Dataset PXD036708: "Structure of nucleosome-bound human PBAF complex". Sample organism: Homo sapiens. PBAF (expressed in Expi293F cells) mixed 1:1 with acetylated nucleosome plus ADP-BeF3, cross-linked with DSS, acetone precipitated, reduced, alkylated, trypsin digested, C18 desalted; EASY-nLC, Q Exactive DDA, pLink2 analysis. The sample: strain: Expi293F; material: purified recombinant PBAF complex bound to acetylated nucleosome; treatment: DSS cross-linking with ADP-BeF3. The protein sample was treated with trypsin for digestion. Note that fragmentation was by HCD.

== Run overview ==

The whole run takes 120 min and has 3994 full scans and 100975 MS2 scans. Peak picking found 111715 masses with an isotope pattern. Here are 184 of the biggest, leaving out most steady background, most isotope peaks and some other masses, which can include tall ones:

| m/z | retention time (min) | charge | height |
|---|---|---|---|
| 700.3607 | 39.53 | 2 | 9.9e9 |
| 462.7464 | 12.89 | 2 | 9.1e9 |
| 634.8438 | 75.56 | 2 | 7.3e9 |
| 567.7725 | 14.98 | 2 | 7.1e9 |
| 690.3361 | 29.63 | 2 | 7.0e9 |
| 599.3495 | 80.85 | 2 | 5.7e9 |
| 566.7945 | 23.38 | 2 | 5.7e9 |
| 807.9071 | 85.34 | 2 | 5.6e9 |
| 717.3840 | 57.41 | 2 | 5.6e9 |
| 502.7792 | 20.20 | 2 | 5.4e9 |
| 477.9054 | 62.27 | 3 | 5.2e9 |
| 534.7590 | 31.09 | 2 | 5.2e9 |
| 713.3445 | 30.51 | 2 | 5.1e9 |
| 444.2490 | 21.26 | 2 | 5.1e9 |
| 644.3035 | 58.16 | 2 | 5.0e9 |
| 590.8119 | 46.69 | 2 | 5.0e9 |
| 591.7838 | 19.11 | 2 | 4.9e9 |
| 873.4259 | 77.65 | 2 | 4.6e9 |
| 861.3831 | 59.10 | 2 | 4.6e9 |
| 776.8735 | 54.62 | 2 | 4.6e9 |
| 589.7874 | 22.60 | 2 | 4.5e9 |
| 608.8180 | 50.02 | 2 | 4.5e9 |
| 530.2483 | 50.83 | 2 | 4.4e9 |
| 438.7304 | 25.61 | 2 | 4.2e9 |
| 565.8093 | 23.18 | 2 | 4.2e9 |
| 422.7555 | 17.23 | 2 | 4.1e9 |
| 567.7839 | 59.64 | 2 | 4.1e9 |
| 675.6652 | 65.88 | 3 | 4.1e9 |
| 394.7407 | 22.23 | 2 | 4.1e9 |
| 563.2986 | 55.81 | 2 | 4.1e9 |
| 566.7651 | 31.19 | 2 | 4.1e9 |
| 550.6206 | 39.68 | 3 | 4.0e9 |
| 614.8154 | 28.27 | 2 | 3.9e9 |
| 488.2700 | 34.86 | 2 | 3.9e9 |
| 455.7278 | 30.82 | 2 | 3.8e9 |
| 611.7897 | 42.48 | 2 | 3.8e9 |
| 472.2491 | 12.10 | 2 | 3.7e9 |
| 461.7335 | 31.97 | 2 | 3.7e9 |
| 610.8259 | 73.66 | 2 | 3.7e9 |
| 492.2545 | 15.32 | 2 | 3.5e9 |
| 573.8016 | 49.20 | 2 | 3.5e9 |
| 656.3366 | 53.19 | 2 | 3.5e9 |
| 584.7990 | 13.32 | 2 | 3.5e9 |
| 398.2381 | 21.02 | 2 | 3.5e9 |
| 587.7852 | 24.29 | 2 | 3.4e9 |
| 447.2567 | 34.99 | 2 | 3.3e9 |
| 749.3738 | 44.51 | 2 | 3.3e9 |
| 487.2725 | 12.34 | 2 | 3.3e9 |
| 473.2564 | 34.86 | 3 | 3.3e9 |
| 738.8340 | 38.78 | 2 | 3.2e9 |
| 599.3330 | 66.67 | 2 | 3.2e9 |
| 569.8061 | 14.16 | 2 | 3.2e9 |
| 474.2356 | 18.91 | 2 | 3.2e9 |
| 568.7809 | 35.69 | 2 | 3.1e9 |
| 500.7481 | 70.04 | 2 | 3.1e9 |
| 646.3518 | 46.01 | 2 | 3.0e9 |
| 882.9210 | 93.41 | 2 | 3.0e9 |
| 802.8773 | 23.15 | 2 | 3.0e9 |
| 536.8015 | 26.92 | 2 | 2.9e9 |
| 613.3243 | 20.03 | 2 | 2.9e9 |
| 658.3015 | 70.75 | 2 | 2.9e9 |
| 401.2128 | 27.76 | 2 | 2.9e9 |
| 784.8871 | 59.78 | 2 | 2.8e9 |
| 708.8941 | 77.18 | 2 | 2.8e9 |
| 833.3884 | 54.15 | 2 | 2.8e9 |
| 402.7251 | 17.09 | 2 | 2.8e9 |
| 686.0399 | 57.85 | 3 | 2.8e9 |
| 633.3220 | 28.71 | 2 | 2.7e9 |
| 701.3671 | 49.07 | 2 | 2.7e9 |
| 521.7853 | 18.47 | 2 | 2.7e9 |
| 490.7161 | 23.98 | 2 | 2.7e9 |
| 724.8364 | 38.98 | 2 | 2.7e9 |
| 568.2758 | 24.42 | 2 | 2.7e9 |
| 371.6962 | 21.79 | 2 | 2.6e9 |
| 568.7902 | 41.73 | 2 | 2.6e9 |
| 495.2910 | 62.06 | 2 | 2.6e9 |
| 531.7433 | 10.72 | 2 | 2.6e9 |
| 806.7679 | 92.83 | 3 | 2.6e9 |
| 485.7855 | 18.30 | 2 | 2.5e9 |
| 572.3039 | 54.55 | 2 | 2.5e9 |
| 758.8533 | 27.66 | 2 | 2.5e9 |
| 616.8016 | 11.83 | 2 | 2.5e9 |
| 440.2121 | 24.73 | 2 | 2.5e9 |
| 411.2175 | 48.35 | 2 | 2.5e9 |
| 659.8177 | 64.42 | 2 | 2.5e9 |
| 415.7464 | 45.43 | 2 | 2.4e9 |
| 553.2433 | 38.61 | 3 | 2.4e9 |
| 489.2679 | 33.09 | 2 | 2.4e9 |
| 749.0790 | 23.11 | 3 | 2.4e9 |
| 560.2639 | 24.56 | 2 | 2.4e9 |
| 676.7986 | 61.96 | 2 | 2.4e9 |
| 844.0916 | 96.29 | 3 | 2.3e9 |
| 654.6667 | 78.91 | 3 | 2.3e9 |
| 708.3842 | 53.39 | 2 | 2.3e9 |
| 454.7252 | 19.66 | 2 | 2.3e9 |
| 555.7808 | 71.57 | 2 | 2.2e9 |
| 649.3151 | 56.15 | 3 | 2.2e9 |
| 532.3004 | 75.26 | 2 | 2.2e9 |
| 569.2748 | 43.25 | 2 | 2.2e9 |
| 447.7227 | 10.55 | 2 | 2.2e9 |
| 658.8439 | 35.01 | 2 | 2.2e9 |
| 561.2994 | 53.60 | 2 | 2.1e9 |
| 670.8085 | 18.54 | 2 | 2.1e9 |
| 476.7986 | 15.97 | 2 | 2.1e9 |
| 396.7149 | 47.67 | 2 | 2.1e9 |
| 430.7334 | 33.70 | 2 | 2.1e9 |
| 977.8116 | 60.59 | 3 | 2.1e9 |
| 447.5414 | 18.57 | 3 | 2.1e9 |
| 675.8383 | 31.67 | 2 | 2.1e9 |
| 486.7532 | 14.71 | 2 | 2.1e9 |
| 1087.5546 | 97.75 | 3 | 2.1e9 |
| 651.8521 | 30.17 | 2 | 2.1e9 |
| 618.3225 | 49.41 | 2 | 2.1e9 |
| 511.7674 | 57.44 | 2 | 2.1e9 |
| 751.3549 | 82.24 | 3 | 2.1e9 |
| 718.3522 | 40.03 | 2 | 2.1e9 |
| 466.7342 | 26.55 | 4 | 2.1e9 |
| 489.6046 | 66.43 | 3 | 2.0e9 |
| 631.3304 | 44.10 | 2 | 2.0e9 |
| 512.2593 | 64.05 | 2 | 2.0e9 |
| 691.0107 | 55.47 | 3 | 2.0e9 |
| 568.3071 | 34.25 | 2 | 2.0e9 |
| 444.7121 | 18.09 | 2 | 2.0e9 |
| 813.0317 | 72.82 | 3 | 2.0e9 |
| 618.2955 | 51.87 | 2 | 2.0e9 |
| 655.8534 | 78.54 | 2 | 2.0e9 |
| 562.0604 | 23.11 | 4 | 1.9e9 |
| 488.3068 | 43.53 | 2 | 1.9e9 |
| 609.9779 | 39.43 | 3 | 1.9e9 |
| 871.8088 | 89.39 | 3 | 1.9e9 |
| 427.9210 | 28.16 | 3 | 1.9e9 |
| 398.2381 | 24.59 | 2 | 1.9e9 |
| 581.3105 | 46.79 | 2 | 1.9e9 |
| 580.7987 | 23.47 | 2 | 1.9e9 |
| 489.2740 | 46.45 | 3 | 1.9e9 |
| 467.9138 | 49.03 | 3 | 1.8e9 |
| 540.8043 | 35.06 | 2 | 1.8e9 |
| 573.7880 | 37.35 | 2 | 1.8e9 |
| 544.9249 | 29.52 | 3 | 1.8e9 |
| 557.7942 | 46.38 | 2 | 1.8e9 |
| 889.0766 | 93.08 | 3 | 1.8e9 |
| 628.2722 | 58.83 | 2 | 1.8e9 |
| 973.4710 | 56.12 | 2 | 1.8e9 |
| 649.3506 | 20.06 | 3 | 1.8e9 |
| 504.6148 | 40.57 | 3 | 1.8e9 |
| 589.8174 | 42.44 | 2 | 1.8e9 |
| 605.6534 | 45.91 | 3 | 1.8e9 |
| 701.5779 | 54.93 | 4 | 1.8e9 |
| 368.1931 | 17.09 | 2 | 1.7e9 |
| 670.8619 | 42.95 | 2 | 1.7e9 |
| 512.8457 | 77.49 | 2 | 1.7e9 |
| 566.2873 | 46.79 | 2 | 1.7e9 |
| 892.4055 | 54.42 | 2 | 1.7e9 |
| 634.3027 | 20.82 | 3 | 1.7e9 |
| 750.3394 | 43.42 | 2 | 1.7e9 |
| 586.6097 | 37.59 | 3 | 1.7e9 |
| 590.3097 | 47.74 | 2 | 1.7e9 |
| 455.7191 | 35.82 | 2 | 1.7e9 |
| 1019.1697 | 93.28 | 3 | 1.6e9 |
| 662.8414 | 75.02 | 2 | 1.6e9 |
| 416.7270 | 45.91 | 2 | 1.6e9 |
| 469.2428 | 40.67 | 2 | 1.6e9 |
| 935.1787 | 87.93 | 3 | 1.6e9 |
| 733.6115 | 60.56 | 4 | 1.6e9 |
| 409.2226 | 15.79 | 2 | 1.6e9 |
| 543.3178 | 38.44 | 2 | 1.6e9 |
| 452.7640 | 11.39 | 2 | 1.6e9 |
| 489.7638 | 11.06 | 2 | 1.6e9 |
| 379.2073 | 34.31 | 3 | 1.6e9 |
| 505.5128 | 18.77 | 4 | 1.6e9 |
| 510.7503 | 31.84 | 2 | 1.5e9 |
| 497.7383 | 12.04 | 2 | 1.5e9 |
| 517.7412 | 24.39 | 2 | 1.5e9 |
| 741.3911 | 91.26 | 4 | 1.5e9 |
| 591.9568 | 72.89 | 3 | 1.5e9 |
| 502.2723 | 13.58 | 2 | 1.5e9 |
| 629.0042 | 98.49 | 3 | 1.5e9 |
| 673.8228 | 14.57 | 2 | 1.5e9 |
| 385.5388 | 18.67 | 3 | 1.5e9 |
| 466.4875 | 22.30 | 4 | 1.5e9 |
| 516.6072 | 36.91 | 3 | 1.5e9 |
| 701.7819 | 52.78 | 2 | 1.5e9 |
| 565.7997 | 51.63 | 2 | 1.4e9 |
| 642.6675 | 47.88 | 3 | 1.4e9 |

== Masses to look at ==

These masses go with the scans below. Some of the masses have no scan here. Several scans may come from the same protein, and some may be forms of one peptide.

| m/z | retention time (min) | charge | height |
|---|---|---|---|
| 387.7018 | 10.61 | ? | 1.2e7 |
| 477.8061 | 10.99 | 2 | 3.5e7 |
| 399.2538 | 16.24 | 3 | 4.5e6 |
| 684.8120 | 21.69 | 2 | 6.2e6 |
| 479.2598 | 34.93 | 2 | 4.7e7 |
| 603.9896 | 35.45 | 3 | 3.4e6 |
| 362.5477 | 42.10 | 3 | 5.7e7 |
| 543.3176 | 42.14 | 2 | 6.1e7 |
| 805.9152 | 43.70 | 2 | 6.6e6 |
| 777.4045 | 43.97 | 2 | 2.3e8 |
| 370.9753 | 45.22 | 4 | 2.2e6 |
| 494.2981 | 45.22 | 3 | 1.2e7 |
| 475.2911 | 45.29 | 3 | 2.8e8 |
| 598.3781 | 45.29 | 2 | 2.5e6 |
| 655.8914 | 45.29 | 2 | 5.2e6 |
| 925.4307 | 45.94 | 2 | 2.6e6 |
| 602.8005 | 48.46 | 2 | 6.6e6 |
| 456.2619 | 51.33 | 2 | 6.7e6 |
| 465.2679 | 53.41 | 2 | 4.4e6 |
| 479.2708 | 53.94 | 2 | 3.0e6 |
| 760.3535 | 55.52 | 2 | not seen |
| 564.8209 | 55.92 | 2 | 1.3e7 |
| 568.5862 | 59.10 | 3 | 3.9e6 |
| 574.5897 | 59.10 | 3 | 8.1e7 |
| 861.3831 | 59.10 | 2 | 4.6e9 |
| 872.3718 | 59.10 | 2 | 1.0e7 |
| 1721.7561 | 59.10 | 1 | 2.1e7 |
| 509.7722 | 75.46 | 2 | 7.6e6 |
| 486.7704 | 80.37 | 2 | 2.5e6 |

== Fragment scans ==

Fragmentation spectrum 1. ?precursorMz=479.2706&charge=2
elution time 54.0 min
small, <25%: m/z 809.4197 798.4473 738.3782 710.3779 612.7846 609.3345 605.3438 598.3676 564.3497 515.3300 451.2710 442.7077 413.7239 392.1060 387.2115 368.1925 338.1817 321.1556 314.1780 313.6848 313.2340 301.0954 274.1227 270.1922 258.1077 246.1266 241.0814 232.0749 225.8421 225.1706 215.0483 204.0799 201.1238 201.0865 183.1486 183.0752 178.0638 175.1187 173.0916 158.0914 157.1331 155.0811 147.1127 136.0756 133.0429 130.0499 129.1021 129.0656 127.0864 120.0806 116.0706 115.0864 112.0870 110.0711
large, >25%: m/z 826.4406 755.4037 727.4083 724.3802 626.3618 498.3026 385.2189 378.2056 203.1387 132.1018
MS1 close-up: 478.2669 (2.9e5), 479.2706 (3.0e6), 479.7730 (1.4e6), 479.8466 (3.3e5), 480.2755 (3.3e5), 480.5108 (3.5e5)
Candidate: RLDIQEAL
Certainty: 99%
Peaks accounted for:
132.1018	y1+
203.1387	y2+
270.1922	b2+
385.2189	b3+
498.3026	b4+
626.3618	b5+
313.6848	b5++
755.4037	b6+
378.2056	b6++
826.4406	b7+
413.7239	b7++
368.1925	b3-NH3+
609.3345	b5-NH3+
738.3782	b6-NH3+
809.4197	b7-NH3+
598.3676	a5+
727.4083	a6+
798.4473	a7+
173.0916	int. EA-CO
183.0752	int. EA-H2O
201.0865	int. EA
258.1077	int. QE
112.0870	imm(R-NH3)

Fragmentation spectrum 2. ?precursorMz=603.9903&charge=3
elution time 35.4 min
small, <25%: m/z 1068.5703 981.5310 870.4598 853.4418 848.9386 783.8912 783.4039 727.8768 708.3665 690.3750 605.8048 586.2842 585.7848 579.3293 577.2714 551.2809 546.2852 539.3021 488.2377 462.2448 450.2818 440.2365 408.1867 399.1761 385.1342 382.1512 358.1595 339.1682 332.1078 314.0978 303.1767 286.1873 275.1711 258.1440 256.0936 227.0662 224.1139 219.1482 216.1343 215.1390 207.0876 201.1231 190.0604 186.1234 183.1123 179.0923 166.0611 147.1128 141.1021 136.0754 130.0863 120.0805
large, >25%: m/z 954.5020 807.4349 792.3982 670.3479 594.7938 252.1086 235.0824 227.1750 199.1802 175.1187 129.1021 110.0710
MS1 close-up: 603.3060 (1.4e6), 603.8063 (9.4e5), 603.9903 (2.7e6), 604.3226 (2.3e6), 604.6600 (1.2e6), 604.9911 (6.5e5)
Candidate: LLEDSALSKYDATKQK
Certainty: 99%
Peaks accounted for:
147.1128	y1+
275.1711	y2+
690.3750	y6+
853.4418	y7+
981.5310	y8+
1068.5703	y9+
727.8768	y13++
792.3982	y14++
848.9386	y15++
227.1750	b2+
129.1021	y1-H2O+
130.0863	y1-NH3+
258.1440	y2-NH3+
783.8912	y14-NH3++
199.1802	a2+
314.0978	int. EDS-H2O
332.1078	int. EDS
358.1595	int. LED
136.0754	imm(Y)

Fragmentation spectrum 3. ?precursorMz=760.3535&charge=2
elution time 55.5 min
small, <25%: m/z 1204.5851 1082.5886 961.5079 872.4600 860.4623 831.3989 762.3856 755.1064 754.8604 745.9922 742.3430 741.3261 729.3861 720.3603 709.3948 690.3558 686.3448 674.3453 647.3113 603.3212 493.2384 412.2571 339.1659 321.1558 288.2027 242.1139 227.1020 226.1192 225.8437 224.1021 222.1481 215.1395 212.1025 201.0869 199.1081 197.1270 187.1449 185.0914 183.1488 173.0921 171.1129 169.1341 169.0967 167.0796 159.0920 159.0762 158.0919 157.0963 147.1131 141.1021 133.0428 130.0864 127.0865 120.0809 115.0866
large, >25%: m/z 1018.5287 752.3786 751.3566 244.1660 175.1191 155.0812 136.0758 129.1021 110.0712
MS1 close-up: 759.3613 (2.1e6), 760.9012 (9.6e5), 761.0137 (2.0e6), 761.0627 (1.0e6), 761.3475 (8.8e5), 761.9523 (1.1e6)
Candidate: AEDGEGTVASWELR
Certainty: 99%
Peaks accounted for:
175.1191	y1+
288.2027	y2+
603.3212	y4+
690.3558	y5+
860.4623	y7+
961.5079	y8+
1018.5287	y9+
1204.5851	y11+
201.0869	b2+
158.0919	y1-NH3+
173.0921	a2+
159.0920	imm(W)

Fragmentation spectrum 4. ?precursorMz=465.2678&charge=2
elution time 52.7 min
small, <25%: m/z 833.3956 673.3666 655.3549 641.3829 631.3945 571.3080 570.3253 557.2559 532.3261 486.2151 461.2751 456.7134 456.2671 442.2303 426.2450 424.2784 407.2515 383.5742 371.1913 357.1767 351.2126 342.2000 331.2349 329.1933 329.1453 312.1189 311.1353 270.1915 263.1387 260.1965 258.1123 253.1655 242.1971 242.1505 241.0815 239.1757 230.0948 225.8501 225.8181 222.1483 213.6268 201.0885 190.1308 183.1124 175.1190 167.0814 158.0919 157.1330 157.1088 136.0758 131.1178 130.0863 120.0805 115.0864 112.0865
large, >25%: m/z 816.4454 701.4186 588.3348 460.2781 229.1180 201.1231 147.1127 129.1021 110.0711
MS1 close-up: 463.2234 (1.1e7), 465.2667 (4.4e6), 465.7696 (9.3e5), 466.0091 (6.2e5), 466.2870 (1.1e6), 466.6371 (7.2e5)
Candidate: LDIQEALK
Certainty: 99%
Peaks accounted for:
147.1127	y1+
260.1965	y2+
331.2349	y3+
460.2781	y4+
588.3348	y5+
701.4186	y6+
351.2126	y6++
816.4454	y7+
229.1180	b2+
342.2000	b3+
129.1021	y1-H2O+
130.0863	y1-NH3+
570.3253	y5-H2O+
571.3080	y5-NH3+
201.1231	a2+
456.2671	p-H2O++
201.0885	int. EA
242.1505	int. IQ
311.1353	int. QEA-H2O
329.1453	int. QEA
357.1767	int. DIQ
371.1913	int. IQE
442.2303	int. IQEA

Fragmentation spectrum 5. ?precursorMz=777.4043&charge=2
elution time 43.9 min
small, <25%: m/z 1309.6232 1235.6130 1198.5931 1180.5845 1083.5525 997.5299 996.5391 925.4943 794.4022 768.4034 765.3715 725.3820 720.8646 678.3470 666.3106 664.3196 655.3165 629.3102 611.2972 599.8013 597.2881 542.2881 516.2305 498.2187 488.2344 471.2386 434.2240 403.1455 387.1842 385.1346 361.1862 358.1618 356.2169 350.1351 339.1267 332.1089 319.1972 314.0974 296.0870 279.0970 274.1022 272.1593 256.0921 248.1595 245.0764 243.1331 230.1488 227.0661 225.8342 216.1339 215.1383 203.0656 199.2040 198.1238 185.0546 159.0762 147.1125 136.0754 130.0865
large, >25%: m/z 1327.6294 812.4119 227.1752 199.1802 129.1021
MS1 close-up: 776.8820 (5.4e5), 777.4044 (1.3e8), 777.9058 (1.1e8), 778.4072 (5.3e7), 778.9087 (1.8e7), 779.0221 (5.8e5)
Relative to scan 2, the neutral mass is about 256.16 Da lighter. Shared peaks include scan 2's b2+ and y1+. Moved by the same mass, divided by the ion's charge: that scan's y6+ to 434.2240 (y4+ here), y7+ to 597.2881 (y5+ here), y8+ to 725.3820 (y6+ here), y9+ to 812.4119 (y7+ here), y13++ to 599.8013 (y11++ here).
Candidate: LLEDSALSKYDATK
Certainty: 99%
Peaks accounted for:
147.1125	y1+
248.1595	y2+
319.1972	y3+
434.2240	y4+
597.2881	y5+
725.3820	y6+
812.4119	y7+
925.4943	y8+
996.5391	y9+
1083.5525	y10+
542.2881	y10++
1198.5931	y11+
599.8013	y11++
1327.6294	y12+
664.3196	y12++
720.8646	y13++
227.1752	b2+
356.2169	b3+
471.2386	b4+
629.3102	b6+
1235.6130	b11+
129.1021	y1-H2O+
130.0865	y1-NH3+
230.1488	y2-H2O+
794.4022	y7-H2O+
1180.5845	y11-H2O+
1309.6232	y12-H2O+
655.3165	y12-H2O++
611.2972	b6-H2O+
199.1802	a2+
768.4034	p-H2O++
159.0762	int. SA
185.0546	int. DS-H2O
198.1238	int. SK-H2O
203.0656	int. DS
215.1383	int. LE-CO
216.1339	int. SK
227.0661	int. ED-H2O
243.1331	int. LE
245.0764	int. ED
256.0921	int. DSA-H2O
272.1593	int. SAL
274.1022	int. DSA
279.0970	int. YD
314.0974	int. EDS-H2O
332.1089	int. EDS
350.1351	int. YDA
358.1618	int. LED
387.1842	int. DSAL
403.1455	int. EDSA
136.0754	imm(Y)

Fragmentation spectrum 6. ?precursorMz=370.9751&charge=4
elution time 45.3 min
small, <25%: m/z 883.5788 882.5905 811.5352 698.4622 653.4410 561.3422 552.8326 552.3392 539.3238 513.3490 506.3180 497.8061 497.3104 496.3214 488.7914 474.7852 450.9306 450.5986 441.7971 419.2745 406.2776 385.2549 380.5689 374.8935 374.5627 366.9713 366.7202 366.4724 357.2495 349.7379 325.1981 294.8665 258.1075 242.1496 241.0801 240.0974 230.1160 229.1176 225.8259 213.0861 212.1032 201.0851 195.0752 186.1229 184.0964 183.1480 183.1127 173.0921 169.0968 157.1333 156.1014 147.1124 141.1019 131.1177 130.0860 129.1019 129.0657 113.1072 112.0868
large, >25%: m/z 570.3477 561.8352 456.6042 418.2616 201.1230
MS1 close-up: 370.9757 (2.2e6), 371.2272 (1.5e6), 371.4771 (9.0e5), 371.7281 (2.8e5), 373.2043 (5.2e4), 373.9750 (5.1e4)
Relative to scan 4, this peptide measures about 551.35 Da heavier. The peaks in common include scan 4's b2+ and y1+. Shifted by that mass: scan 4's y3+ to 882.5905 (y7+ here).
Candidate: LDIQEALK[+57.0215]RPIK
Certainty: 90%
Peaks accounted for:
147.1124	y1+
357.2495	y3+
513.3490	y4+
698.4622	y5+
349.7379	y5++
406.2776	y6++
882.5905	y7+
441.7971	y7++
294.8665	y7+++
506.3180	y8++
570.3477	y9++
380.5689	y9+++
418.2616	y10+++
456.6042	y11+++
229.1176	b2+
129.1019	y1-H2O+
130.0860	y1-NH3+
496.3214	y4-NH3+
497.3104	y8-H2O++
497.8061	y8-NH3++
561.3422	y9-H2O++
561.8352	y9-NH3++
201.1230	a2+
366.4724	p-H2O++++
366.7202	p-NH3++++
173.0921	int. EA-CO
201.0851	int. EA
240.0974	int. QE-H2O
242.1496	int. IQ
258.1075	int. QE
112.0868	imm(R-NH3)
366.9713	p-NH3++++ isotope

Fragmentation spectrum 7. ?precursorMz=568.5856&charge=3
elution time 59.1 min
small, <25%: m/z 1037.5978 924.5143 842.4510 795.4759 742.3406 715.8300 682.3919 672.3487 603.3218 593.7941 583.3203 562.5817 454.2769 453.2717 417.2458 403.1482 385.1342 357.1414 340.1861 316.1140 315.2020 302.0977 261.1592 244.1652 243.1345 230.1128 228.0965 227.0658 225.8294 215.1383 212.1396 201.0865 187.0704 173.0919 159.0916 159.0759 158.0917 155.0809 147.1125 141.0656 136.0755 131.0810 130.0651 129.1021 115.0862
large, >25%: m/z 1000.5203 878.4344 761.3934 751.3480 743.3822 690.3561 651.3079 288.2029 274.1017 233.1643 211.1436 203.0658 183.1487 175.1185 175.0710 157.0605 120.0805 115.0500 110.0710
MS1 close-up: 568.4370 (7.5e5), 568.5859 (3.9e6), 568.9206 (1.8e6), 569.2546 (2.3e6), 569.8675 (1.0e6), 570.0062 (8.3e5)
Candidate: not identified

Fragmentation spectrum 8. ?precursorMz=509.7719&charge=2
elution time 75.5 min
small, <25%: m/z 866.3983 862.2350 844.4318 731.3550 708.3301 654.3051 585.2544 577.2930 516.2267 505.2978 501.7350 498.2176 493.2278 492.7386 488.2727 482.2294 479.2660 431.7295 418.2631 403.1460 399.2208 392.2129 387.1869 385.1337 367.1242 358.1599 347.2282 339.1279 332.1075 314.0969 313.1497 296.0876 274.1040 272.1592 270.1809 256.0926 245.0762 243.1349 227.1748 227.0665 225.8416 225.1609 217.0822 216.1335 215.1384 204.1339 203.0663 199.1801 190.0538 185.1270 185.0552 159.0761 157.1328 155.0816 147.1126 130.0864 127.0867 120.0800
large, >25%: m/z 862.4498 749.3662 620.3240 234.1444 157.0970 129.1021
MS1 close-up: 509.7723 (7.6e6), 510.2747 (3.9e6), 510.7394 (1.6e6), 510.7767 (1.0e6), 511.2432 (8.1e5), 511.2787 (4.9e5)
Candidate: [+43.0058]-LLEDSALSK
Certainty: 85%
Competing matches: another sequence or form (prob. 15%)
Peaks accounted for:
147.1126	y1+
234.1444	y2+
347.2282	y3+
418.2631	y4+
505.2978	y5+
620.3240	y6+
749.3662	y7+
862.4498	y8+
431.7295	y8++
157.0970	b1+
270.1809	b2+
399.2208	b3+
130.0864	y1-NH3+
216.1335	y2-H2O+
488.2727	y5-NH3+
731.3550	y7-H2O+
844.4318	y8-H2O+
654.3051	b6-H2O+
129.1021	a1+
157.1328	int. AL-CO
159.0761	int. SA
185.0552	int. DS-H2O
185.1270	int. AL
203.0663	int. DS
215.1384	int. LE-CO
217.0822	int. ED-CO
227.0665	int. ED-H2O
243.1349	int. LE
245.0762	int. ED
256.0926	int. DSA-H2O
272.1592	int. SAL
274.1040	int. DSA
314.0969	int. EDS-H2O
332.1075	int. EDS
358.1599	int. LED
387.1869	int. DSAL
403.1460	int. EDSA

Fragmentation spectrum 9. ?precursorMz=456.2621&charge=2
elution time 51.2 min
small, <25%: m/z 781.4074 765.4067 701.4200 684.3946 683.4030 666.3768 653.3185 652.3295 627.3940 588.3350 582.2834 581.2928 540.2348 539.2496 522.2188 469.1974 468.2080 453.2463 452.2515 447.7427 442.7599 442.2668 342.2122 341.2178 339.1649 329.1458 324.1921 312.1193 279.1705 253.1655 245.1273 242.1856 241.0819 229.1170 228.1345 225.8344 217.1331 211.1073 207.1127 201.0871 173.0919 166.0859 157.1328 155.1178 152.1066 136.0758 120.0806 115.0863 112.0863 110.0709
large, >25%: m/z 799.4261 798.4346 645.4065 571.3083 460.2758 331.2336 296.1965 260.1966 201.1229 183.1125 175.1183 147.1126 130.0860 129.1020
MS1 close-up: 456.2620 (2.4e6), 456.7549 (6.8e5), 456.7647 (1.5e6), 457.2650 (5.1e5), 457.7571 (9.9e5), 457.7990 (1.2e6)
Compared with scan 4, the neutral mass is about 18.01 Da lighter. The peaks in common include scan 4's y1+, y2+, y3+, y4+, y5+ and y6+. Moved by the same mass: that scan's b2+ to 211.1073, b3+ to 324.1921, y7+ to 798.4346.
Candidate: LD[-18.0106]IQEALK
Certainty: 90%
Peaks accounted for:
147.1126	y1+
260.1966	y2+
331.2336	y3+
460.2758	y4+
588.3350	y5+
701.4200	y6+
798.4346	y7+
211.1073	b2+
324.1921	b3+
452.2515	b4+
581.2928	b5+
652.3295	b6+
765.4067	b7+
129.1020	y1-H2O+
130.0860	y1-NH3+
242.1856	y2-H2O+
442.2668	y4-H2O+
571.3083	y5-NH3+
683.4030	y6-H2O+
684.3946	y6-NH3+
781.4074	y7-NH3+
183.1125	a2+
296.1965	a3+
173.0919	int. EA-CO
201.0871	int. EA
329.1458	int. QEA
339.1649	int. D[-18.0106]IQ
468.2080	int. D[-18.0106]IQE

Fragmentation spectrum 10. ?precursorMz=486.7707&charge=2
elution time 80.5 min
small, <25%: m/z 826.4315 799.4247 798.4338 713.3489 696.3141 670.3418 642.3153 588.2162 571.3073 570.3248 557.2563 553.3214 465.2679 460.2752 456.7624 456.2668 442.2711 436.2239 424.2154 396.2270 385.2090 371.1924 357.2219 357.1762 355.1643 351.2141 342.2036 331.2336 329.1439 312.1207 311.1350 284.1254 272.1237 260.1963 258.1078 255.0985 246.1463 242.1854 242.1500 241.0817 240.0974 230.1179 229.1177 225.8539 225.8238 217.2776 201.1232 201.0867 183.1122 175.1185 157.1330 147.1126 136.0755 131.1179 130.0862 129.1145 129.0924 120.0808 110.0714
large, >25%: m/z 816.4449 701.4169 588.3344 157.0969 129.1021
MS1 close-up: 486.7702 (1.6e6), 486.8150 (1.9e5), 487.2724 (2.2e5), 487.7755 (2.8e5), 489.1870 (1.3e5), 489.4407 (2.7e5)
Against scan 4, this peptide measures about 43.01 Da heavier. Shared peaks include scan 4's y1+, y2+, y3+, y4+, y5+, y6+, y6++ and y7+. Moved by the same mass: scan 4's b2+ to 272.1237, b3+ to 385.2090.
Candidate: [+43.0058]-LDIQEALK
Certainty: 80%
Competing matches: another sequence or form (prob. 20%)
Peaks accounted for:
147.1126	y1+
260.1963	y2+
331.2336	y3+
460.2752	y4+
588.3344	y5+
701.4169	y6+
351.2141	y6++
816.4449	y7+
157.0969	b1+
272.1237	b2+
385.2090	b3+
713.3489	b6+
826.4315	b7+
130.0862	y1-NH3+
242.1854	y2-H2O+
570.3248	y5-H2O+
571.3073	y5-NH3+
342.2036	y6-H2O++
798.4338	y7-H2O+
799.4247	y7-NH3+
696.3141	b6-NH3+
129.1021	a1+
201.0867	int. EA
201.1232	int. DI-CO
229.1177	int. DI
240.0974	int. QE-H2O
242.1500	int. IQ
258.1078	int. QE
311.1350	int. QEA-H2O
329.1439	int. QEA
357.1762	int. DIQ
371.1924	int. IQE

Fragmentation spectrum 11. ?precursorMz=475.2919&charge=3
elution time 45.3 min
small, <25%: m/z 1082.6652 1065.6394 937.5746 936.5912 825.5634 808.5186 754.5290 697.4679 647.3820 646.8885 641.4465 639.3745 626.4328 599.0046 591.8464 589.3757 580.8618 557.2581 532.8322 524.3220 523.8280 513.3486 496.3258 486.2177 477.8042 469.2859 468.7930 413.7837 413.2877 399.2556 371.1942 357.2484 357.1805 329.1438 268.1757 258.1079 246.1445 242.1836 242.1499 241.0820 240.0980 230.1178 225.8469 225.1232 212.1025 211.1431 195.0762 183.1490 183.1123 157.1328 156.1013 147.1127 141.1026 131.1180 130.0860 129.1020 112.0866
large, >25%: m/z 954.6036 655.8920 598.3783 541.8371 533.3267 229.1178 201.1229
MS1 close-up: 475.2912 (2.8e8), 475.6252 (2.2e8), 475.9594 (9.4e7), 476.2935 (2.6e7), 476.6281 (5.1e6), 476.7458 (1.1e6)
Against scan 6, the neutral mass is about 57.02 Da lighter. The peaks in common include that scan's b2+, y1+, y3+ and y4+. Moved by the same mass, divided by the ion's charge: that scan's y5+ to 641.4465, y7+ to 825.5634, y7++ to 413.2877, y8++ to 477.8042, y9++ to 541.8371.
Candidate: LDIQEALKRPIK
Certainty: 99%
Peaks accounted for:
147.1127	y1+
357.2484	y3+
513.3486	y4+
641.4465	y5+
754.5290	y6+
825.5634	y7+
413.2877	y7++
954.6036	y8+
477.8042	y8++
1082.6652	y9+
541.8371	y9++
598.3783	y10++
399.2556	y10+++
655.8920	y11++
229.1178	b2+
639.3745	b11++
129.1020	y1-H2O+
130.0860	y1-NH3+
242.1836	y2-H2O+
496.3258	y4-NH3+
936.5912	y8-H2O+
937.5746	y8-NH3+
1065.6394	y9-NH3+
532.8322	y9-H2O++
533.3267	y9-NH3++
589.3757	y10-H2O++
646.8885	y11-H2O++
647.3820	y11-NH3++
201.1229	a2+
469.2859	p-H2O+++
183.1490	int. PI-CO
211.1431	int. PI
240.0980	int. QE-H2O
242.1499	int. IQ
258.1079	int. QE
329.1438	int. QEA
371.1942	int. IQE
486.2177	int. DIQE
112.0866	imm(R-NH3)

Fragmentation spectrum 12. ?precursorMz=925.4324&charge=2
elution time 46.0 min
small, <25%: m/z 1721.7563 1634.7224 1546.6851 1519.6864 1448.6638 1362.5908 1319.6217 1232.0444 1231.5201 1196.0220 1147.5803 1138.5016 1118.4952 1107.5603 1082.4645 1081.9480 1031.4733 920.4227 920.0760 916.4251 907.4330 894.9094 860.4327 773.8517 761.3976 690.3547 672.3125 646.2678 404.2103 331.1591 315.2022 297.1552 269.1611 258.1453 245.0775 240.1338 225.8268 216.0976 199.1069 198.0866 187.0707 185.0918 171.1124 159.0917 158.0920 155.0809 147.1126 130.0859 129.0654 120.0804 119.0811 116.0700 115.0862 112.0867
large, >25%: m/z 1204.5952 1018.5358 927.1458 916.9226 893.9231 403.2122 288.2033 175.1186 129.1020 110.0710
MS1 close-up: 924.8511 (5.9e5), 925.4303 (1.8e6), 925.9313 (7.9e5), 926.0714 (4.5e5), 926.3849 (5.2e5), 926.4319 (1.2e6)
Relative to scan 3, this peptide measures about 330.16 Da heavier. Recurring here: that scan's y1+, y2+, y5+, y9+ and y11+.
Candidate: KSDAEDGEGTVASWELR
Certainty: 99%
Peaks accounted for:
175.1186	y1+
288.2033	y2+
690.3547	y5+
761.3976	y6+
1018.5358	y9+
1147.5803	y10+
1204.5952	y11+
1319.6217	y12+
1448.6638	y13+
1519.6864	y14+
1634.7224	y15+
1721.7563	y16+
331.1591	b3+
646.2678	b6+
158.0920	y1-NH3+
199.1069	b2-NH3+
916.4251	p-H2O++
916.9226	p-NH3++
240.1338	int. GTV-H2O
258.1453	int. GTV
112.0867	imm(R-NH3)
159.0917	imm(W)

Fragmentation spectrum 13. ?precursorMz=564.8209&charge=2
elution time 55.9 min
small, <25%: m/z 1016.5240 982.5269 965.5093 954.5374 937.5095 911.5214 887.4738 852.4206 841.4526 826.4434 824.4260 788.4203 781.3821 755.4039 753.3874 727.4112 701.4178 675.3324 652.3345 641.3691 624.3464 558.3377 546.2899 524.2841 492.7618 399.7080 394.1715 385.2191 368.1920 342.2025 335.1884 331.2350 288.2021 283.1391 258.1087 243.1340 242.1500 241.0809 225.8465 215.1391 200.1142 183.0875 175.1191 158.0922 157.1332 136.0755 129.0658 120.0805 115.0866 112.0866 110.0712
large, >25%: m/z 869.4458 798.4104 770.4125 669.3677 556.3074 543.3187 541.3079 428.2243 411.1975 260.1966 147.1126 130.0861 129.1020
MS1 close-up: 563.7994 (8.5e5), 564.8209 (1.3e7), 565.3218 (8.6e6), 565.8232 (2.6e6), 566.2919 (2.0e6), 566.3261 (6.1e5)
Against scan 4, this peptide measures about 199.11 Da heavier. Recurring here: scan 4's y1+, y2+, y3+ and y6+. Moved by the same mass: scan 4's b2+ to 428.2243 (b3+ here), b3+ to 541.3079 (b4+ here).
Candidate: [+43.0058]-RLDIQEALK
Certainty: 90%
Peaks accounted for:
147.1126	y1+
260.1966	y2+
331.2350	y3+
701.4178	y6+
200.1142	b1+
428.2243	b3+
541.3079	b4+
669.3677	b5+
335.1884	b5++
798.4104	b6+
399.7080	b6++
869.4458	b7+
982.5269	b8+
129.1020	y1-H2O+
130.0861	y1-NH3+
911.5214	y8-H2O+
411.1975	b3-NH3+
524.2841	b4-NH3+
652.3345	b5-NH3+
781.3821	b6-NH3+
852.4206	b7-NH3+
965.5093	b8-NH3+
641.3691	a5+
770.4125	a6+
841.4526	a7+
954.5374	a8+
556.3074	p-NH3++
242.1500	int. IQ
258.1087	int. QE
342.2025	int. LDI
112.0866	imm(R-NH3)

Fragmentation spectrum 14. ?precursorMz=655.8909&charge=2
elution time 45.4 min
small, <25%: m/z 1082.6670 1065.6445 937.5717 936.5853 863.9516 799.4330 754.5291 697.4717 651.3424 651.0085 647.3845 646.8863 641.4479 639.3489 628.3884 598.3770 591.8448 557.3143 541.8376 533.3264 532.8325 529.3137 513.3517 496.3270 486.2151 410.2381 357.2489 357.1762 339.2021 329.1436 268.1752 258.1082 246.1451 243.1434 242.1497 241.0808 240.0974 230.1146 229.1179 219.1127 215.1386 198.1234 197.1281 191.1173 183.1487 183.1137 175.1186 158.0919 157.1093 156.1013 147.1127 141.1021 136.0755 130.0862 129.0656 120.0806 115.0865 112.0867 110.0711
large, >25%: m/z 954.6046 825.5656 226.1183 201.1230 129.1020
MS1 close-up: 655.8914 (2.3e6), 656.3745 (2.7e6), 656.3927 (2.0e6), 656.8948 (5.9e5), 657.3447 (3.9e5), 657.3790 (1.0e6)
Against scan 11, the neutral mass is about 113.09 Da lighter. The two peak together, so the shorter may have broken off the longer in the ion source. The peaks in common include that scan's y4+, y5+, y6+, y7+, y8+, y9+, y9++ and y10++.
Candidate: DIQEALKRPIK
Certainty: 99%
Peaks accounted for:
147.1127	y1+
357.2489	y3+
513.3517	y4+
641.4479	y5+
754.5291	y6+
825.5656	y7+
954.6046	y8+
1082.6670	y9+
541.8376	y9++
598.3770	y10++
229.1179	b2+
357.1762	b3+
486.2151	b4+
129.1020	y1-H2O+
130.0862	y1-NH3+
496.3270	y4-NH3+
1065.6445	y9-NH3+
532.8325	y9-H2O++
533.3264	y9-NH3++
201.1230	a2+
646.8863	p-H2O++
647.3845	p-NH3++
230.1146	int. QE-CO
240.0974	int. QE-H2O
242.1497	int. IQ
258.1082	int. QE
329.1436	int. QEA
112.0867	imm(R-NH3)

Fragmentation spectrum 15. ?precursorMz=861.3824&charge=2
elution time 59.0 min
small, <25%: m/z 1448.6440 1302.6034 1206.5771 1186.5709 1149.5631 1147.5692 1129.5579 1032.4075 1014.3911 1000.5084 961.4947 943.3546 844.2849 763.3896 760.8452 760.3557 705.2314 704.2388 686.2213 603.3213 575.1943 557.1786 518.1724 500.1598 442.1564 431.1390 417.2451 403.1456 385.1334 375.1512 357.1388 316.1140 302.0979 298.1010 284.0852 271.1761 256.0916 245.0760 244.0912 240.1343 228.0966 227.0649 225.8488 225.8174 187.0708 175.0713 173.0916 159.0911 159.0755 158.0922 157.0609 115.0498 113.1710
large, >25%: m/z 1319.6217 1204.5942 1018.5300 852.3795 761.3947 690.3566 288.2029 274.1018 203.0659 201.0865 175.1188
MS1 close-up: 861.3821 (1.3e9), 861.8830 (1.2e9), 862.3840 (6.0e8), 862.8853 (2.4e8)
Relative to scan 12, the neutral mass is about 128.10 Da lighter. Recurring here: that scan's y1+, y2+, y5+, y6+, y9+, y10+, y11+ and y12+. Shifted by that mass: that scan's b3+ to 203.0659 (b2+ here), b6+ to 518.1724 (b5+ here).
Candidate: SDAEDGEGTVASWELR
Certainty: 99%
Peaks accounted for:
175.1188	y1+
288.2029	y2+
417.2451	y3+
603.3213	y4+
690.3566	y5+
761.3947	y6+
1018.5300	y9+
1147.5692	y10+
1204.5942	y11+
1319.6217	y12+
760.3557	y14++
203.0659	b2+
274.1018	b3+
403.1456	b4+
518.1724	b5+
575.1943	b6+
704.2388	b7+
1032.4075	b11+
158.0922	y1-NH3+
271.1761	y2-NH3+
1129.5579	y10-H2O+
1302.6034	y12-NH3+
256.0916	b3-H2O+
385.1334	b4-H2O+
500.1598	b5-H2O+
557.1786	b6-H2O+
686.2213	b7-H2O+
943.3546	b10-H2O+
1014.3911	b11-H2O+
175.0713	a2+
375.1512	a4+
852.3795	p-H2O++
159.0755	int. GT
173.0916	int. AE-CO
187.0708	int. DA
201.0865	int. AE
227.0649	int. ED-H2O
244.0912	int. GEG
245.0760	int. ED
284.0852	int. EDG-H2O
298.1010	int. DAE-H2O
302.0979	int. EDG
316.1140	int. DAE
431.1390	int. DAED
159.0911	imm(W)

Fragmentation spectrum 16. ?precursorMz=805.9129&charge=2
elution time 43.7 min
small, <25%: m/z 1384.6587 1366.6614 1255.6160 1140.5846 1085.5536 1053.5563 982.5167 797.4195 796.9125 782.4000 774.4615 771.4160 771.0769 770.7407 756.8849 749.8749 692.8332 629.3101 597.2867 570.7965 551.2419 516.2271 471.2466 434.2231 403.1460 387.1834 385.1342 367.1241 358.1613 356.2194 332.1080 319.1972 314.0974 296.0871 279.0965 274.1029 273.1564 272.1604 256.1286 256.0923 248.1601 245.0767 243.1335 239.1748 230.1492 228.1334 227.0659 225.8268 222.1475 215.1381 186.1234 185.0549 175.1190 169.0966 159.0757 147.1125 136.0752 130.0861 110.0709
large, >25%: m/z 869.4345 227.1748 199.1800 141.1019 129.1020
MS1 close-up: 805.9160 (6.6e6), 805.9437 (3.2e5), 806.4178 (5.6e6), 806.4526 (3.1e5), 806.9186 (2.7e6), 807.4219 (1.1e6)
Compared with scan 5, this peptide measures about 57.02 Da heavier. The peaks in common include scan 5's b3+, b4+, b6+, y1+, y2+, y3+, y4+ and y5+. Moved by the same mass: that scan's y6+ to 782.4000, y7+ to 869.4345, y8+ to 982.5167, y9+ to 1053.5563, y10+ to 1140.5846.
Candidate: LLEDSALSK[+57.0215]YDATK
Certainty: 90%
Peaks accounted for:
147.1125	y1+
248.1601	y2+
319.1972	y3+
434.2231	y4+
597.2867	y5+
782.4000	y6+
869.4345	y7+
982.5167	y8+
1053.5563	y9+
1140.5846	y10+
570.7965	y10++
1255.6160	y11+
1384.6587	y12+
692.8332	y12++
227.1748	b2+
356.2194	b3+
471.2466	b4+
629.3101	b6+
129.1020	y1-H2O+
130.0861	y1-NH3+
230.1492	y2-H2O+
199.1800	a2+
796.9125	p-H2O++
159.0757	int. SA
215.1381	int. LE-CO
227.0659	int. ED-H2O
243.1335	int. LE
245.0767	int. ED
256.0923	int. DSA-H2O
272.1604	int. SAL
273.1564	int. SK[+57.0215]
274.1029	int. DSA
279.0965	int. YD
314.0974	int. EDS-H2O
332.1080	int. EDS
358.1613	int. LED
387.1834	int. DSAL
403.1460	int. EDSA
551.2419	int. SK[+57.0215]YD
136.0752	imm(Y)
797.4195	p-H2O++ isotope

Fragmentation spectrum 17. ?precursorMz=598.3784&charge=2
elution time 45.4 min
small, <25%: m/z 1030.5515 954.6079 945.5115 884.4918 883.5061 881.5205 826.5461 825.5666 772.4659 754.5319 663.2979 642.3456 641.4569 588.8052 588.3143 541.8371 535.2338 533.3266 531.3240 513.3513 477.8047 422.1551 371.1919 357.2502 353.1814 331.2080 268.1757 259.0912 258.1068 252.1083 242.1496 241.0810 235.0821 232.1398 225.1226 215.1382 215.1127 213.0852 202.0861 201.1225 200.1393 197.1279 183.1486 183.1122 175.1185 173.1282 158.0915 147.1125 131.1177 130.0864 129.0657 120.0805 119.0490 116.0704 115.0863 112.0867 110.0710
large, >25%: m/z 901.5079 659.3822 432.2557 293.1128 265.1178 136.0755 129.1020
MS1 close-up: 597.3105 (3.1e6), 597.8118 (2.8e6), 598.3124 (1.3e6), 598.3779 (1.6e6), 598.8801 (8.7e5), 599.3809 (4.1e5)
Against scan 14, the neutral mass is about 115.02 Da lighter. The two peak together, so the shorter may have broken off the longer in the ion source. Shared peaks include that scan's y1+, y3+, y4+, y6+, y7+, y8+ and y9++. Shifted by that mass: that scan's b3+ to 242.1496 (b2+ here), b4+ to 371.1919 (b3+ here).
Candidate: IQEALKRPIK
Certainty: 99%
Peaks accounted for:
147.1125	y1+
357.2502	y3+
513.3513	y4+
754.5319	y6+
825.5666	y7+
954.6079	y8+
477.8047	y8++
541.8371	y9++
242.1496	b2+
371.1919	b3+
129.1020	y1-H2O+
130.0864	y1-NH3+
533.3266	y9-NH3++
225.1226	b2-NH3+
353.1814	b3-H2O+
112.0867	imm(R-NH3)

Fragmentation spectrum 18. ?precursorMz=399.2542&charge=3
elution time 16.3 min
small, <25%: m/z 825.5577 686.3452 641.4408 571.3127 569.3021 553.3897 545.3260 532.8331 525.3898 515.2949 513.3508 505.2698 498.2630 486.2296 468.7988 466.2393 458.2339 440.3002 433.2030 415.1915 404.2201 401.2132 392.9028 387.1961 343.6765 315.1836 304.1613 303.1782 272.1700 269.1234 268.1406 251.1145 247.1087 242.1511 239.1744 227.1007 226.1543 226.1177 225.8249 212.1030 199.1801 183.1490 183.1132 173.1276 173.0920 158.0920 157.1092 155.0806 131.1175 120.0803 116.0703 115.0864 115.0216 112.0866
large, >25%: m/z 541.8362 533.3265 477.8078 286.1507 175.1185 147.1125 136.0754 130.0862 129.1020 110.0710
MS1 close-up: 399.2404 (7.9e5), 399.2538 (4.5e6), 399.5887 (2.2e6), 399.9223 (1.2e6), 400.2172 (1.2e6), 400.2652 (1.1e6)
The same neutral mass as scan 17, in a different charge state, but 29 min earlier. Recurring here: scan 17's b2+, y1+, y4+, y7+, y8++ and y9++.
Candidate: IQEALKRPIK
Certainty: 99%
Peaks accounted for:
147.1125	y1+
513.3508	y4+
641.4408	y5+
825.5577	y7+
477.8078	y8++
541.8362	y9++
242.1511	b2+
129.1020	y1-H2O+
130.0862	y1-NH3+
468.7988	y8-H2O++
532.8331	y9-H2O++
533.3265	y9-NH3++
112.0866	imm(R-NH3)

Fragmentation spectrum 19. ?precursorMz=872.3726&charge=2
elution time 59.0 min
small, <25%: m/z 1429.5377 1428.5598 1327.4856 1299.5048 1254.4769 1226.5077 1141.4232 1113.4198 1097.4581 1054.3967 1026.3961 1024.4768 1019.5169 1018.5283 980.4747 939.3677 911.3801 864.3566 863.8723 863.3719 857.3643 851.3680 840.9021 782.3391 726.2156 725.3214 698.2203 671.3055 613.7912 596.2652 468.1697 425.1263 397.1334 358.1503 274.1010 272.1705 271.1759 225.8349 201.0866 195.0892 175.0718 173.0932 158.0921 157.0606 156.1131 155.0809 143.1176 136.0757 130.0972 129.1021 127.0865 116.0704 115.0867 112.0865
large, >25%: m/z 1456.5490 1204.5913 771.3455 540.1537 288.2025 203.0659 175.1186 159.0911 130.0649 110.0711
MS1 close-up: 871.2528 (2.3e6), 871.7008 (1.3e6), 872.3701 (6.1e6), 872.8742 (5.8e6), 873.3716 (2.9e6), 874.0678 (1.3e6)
Relative to scan 15, the neutral mass is about 21.98 Da heavier. Recurring here: that scan's b2+, b3+, y1+, y2+, y9+ and y11+. Moved by the same mass, divided by the ion's charge: that scan's b4+ to 425.1263, b5+ to 540.1537, b7+ to 726.2156, b11+ to 1054.3967, y14++ to 771.3455.
Candidate: SDAEDGEGTVASWELR with a sodium ion in place of a proton (+21.982 Da); the site is not settled
Certainty: 90%
Peaks accounted for:
175.1186	y1+
288.2025	y2+
1018.5283	y9+
1204.5913	y11+
771.3455	y14++
203.0659	b2+
274.1010	b3+
425.1263	b4+
540.1537	b5+
726.2156	b7+
1054.3967	b11+
1141.4232	b12+
1456.5490	b14+
158.0921	y1-NH3+
271.1759	y2-NH3+
175.0718	a2+
397.1334	a4+
698.2203	a7+
1026.3961	a11+
863.3719	p-H2O++
112.0865	imm(R-NH3)
159.0911	imm(W)
863.8723	p-H2O++ isotope

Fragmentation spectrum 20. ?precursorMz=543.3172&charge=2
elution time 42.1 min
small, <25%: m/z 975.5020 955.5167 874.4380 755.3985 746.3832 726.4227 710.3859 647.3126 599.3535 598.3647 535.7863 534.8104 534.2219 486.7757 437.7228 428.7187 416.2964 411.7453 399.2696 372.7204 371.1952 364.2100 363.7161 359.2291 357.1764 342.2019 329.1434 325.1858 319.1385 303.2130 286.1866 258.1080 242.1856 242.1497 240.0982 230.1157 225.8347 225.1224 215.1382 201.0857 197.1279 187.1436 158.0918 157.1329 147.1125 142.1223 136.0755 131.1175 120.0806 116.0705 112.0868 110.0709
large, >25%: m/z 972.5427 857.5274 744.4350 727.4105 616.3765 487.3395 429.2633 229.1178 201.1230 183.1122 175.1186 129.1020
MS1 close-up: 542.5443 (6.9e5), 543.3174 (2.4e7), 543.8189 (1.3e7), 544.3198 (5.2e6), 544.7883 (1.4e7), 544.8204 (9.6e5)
Relative to scan 4, the neutral mass is about 156.10 Da heavier. Shared peaks include scan 4's b2+ and b3+. Moved by the same mass, divided by the ion's charge: that scan's y1+ to 303.2130 (y2+ here), y2+ to 416.2964 (y3+ here), y4+ to 616.3765 (y5+ here), y5+ to 744.4350 (y6+ here), y6++ to 429.2633 (y7++ here).
Candidate: LDIQEALKR
Certainty: 99%
Peaks accounted for:
175.1186	y1+
303.2130	y2+
416.2964	y3+
616.3765	y5+
744.4350	y6+
372.7204	y6++
429.2633	y7++
972.5427	y8+
486.7757	y8++
229.1178	b2+
342.2019	b3+
158.0918	y1-NH3+
286.1866	y2-NH3+
399.2696	y3-NH3+
598.3647	y5-H2O+
599.3535	y5-NH3+
726.4227	y6-H2O+
727.4105	y6-NH3+
363.7161	y6-H2O++
364.2100	y6-NH3++
955.5167	y8-NH3+
201.1230	a2+
534.8104	p-NH3++
201.0857	int. EA
240.0982	int. QE-H2O
242.1497	int. IQ
242.1856	int. LK
258.1080	int. QE
329.1434	int. QEA
357.1764	int. DIQ
112.0868	imm(R-NH3)

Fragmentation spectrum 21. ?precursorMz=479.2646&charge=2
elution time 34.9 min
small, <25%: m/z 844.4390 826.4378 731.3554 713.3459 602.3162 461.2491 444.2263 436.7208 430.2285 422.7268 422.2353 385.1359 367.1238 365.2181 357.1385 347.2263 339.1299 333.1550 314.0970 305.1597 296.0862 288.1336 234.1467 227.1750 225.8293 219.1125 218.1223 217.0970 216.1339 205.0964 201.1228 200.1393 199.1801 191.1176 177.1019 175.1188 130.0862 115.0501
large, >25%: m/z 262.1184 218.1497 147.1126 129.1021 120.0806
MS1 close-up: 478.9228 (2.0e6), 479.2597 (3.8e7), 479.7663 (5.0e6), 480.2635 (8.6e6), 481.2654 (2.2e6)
Candidate: LLED[-18.0106]SALSK
Certainty: 45%
Competing matches: LLEDS[-18.0106]ALSK (prob. 35%); LLE[-18.0106]DSALSK (prob. 5%)
These differ only in where the modification sits.
Peaks accounted for (best match):
147.1126	y1+
234.1467	y2+
347.2263	y3+
602.3162	y6+
731.3554	y7+
844.4390	y8+
422.7268	y8++
227.1750	b2+
129.1021	y1-H2O+
130.0862	y1-NH3+
216.1339	y2-H2O+
201.1228	y4-NH3++
713.3459	y7-H2O+
826.4378	y8-H2O+
199.1801	a2+
296.0862	int. ED[-18.0106]S-H2O
314.0970	int. ED[-18.0106]S
385.1359	int. ED[-18.0106]SA

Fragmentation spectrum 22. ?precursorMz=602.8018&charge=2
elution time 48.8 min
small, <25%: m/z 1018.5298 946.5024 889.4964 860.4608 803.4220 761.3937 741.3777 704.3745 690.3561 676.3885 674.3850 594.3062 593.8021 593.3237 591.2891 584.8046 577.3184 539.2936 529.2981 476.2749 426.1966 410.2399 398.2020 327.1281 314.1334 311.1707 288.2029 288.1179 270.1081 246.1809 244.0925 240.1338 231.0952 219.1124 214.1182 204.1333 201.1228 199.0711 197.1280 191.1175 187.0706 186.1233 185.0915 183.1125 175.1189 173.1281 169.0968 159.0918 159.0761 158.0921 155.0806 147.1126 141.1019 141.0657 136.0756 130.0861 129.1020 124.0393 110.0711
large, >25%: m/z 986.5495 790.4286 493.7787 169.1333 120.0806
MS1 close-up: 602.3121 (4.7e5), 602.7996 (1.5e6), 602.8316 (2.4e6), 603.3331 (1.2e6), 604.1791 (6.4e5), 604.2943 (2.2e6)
Compared with scan 3, the neutral mass is about 315.10 Da lighter. The peaks in common include scan 3's y1+, y2+, y5+, y7+ and y9+.
Candidate: GEGTVASWELR
Certainty: 90%
Peaks accounted for:
175.1189	y1+
288.2029	y2+
690.3561	y5+
761.3937	y6+
860.4608	y7+
1018.5298	y9+
187.0706	b2+
244.0925	b3+
158.0921	y1-NH3+
327.1281	b4-H2O+
426.1966	b5-H2O+
159.0761	a2+
159.0918	imm(W)

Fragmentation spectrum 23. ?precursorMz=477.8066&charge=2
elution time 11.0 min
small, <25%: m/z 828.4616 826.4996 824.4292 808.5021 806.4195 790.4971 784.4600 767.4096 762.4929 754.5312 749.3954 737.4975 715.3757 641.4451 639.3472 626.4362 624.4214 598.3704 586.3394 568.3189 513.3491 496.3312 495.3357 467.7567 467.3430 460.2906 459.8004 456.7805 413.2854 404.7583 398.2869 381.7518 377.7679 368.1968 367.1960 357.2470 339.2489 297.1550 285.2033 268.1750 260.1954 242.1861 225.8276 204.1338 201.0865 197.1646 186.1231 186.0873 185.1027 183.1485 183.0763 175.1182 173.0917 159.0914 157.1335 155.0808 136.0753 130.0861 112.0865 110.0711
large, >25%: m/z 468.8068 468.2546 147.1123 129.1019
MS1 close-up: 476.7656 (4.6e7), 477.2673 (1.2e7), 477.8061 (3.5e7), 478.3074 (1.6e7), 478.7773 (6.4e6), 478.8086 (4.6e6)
Compared with scan 18, this peptide measures about 241.14 Da lighter. Recurring here: that scan's y1+, y4+ and y5+.
Candidate: EALKRPIK
Certainty: 99%
Peaks accounted for:
147.1123	y1+
260.1954	y2+
357.2470	y3+
513.3491	y4+
641.4451	y5+
754.5312	y6+
377.7679	y6++
413.2854	y7++
201.0865	b2+
598.3704	b5+
808.5021	b7+
404.7583	b7++
129.1019	y1-H2O+
130.0861	y1-NH3+
242.1861	y2-H2O+
495.3357	y4-H2O+
624.4214	y5-NH3+
737.4975	y6-NH3+
183.0763	b2-H2O+
790.4971	b7-H2O+
173.0917	a2+
468.8068	p-H2O++
285.2033	int. KR
398.2869	int. LKR
112.0865	imm(R-NH3)

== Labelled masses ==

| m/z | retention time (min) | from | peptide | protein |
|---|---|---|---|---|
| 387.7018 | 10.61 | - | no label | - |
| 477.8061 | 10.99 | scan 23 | EALKRPIK | SMARCD1 |
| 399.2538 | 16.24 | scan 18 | IQEALKRPIK | SMARCD1 |
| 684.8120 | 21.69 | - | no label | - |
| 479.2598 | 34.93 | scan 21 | LLED[-18.0106]SALSK (site uncertain) | SMARCD1 |
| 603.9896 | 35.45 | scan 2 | LLEDSALSKYDATKQK | SMARCD1 |
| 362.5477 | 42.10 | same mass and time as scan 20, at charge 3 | LDIQEALKR | SMARCD1 |
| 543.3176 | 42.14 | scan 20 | LDIQEALKR | SMARCD1 |
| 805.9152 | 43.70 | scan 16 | LLEDSALSK[+57.0215]YDATK | SMARCD1 |
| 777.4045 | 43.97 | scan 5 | LLEDSALSKYDATK | SMARCD1 |
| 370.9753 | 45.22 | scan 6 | LDIQEALK[+57.0215]RPIK | SMARCD1 |
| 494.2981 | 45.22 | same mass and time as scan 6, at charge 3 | LDIQEALK[+57.0215]RPIK | SMARCD1 |
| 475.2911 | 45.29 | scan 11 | LDIQEALKRPIK | SMARCD1 |
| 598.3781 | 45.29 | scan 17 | IQEALKRPIK | SMARCD1 |
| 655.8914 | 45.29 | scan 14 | DIQEALKRPIK | SMARCD1 |
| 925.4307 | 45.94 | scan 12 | KSDAEDGEGTVASWELR | SMARCD1 |
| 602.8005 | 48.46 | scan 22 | GEGTVASWELR | SMARCD1 |
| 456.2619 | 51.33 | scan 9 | LD[-18.0106]IQEALK | SMARCD1 |
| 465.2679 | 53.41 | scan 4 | LDIQEALK | SMARCD1 |
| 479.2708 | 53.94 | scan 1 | RLDIQEAL | SMARCD1 |
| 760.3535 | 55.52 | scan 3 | AEDGEGTVASWELR | SMARCD1 |
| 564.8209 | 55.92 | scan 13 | [+43.0058]-RLDIQEALK | SMARCD1 |
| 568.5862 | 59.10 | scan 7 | no label | - |
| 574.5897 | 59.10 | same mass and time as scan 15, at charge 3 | SDAEDGEGTVASWELR | SMARCD1 |
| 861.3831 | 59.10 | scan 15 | SDAEDGEGTVASWELR | SMARCD1 |
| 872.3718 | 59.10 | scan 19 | SDAEDGEGTVASWELR and a sodium ion in place of a proton (+21.982 Da), position not fixed by the fragments | SMARCD1 |
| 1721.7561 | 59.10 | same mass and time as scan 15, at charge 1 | SDAEDGEGTVASWELR | SMARCD1 |
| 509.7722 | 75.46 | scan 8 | [+43.0058]-LLEDSALSK | SMARCD1 |
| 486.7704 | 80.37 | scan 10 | [+43.0058]-LDIQEALK (uncertain) | SMARCD1, if the peptide is right |

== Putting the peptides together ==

- Scans 1, 2, 3, 4, 5, 6, 8, 9, 11, 12, 13, 14, 15, 16, 17, 18, 19, 20, 21, 22 and 23: 15 peptides of SWI/SNF-related matrix-associated actin-dependent regulator of chromatin subfamily D member 1 (SMARCD1, Q96GM5). These scans cover residues 165-177, 194-210 and 215-230 of its 515 residues. Scan 10 may belong here too.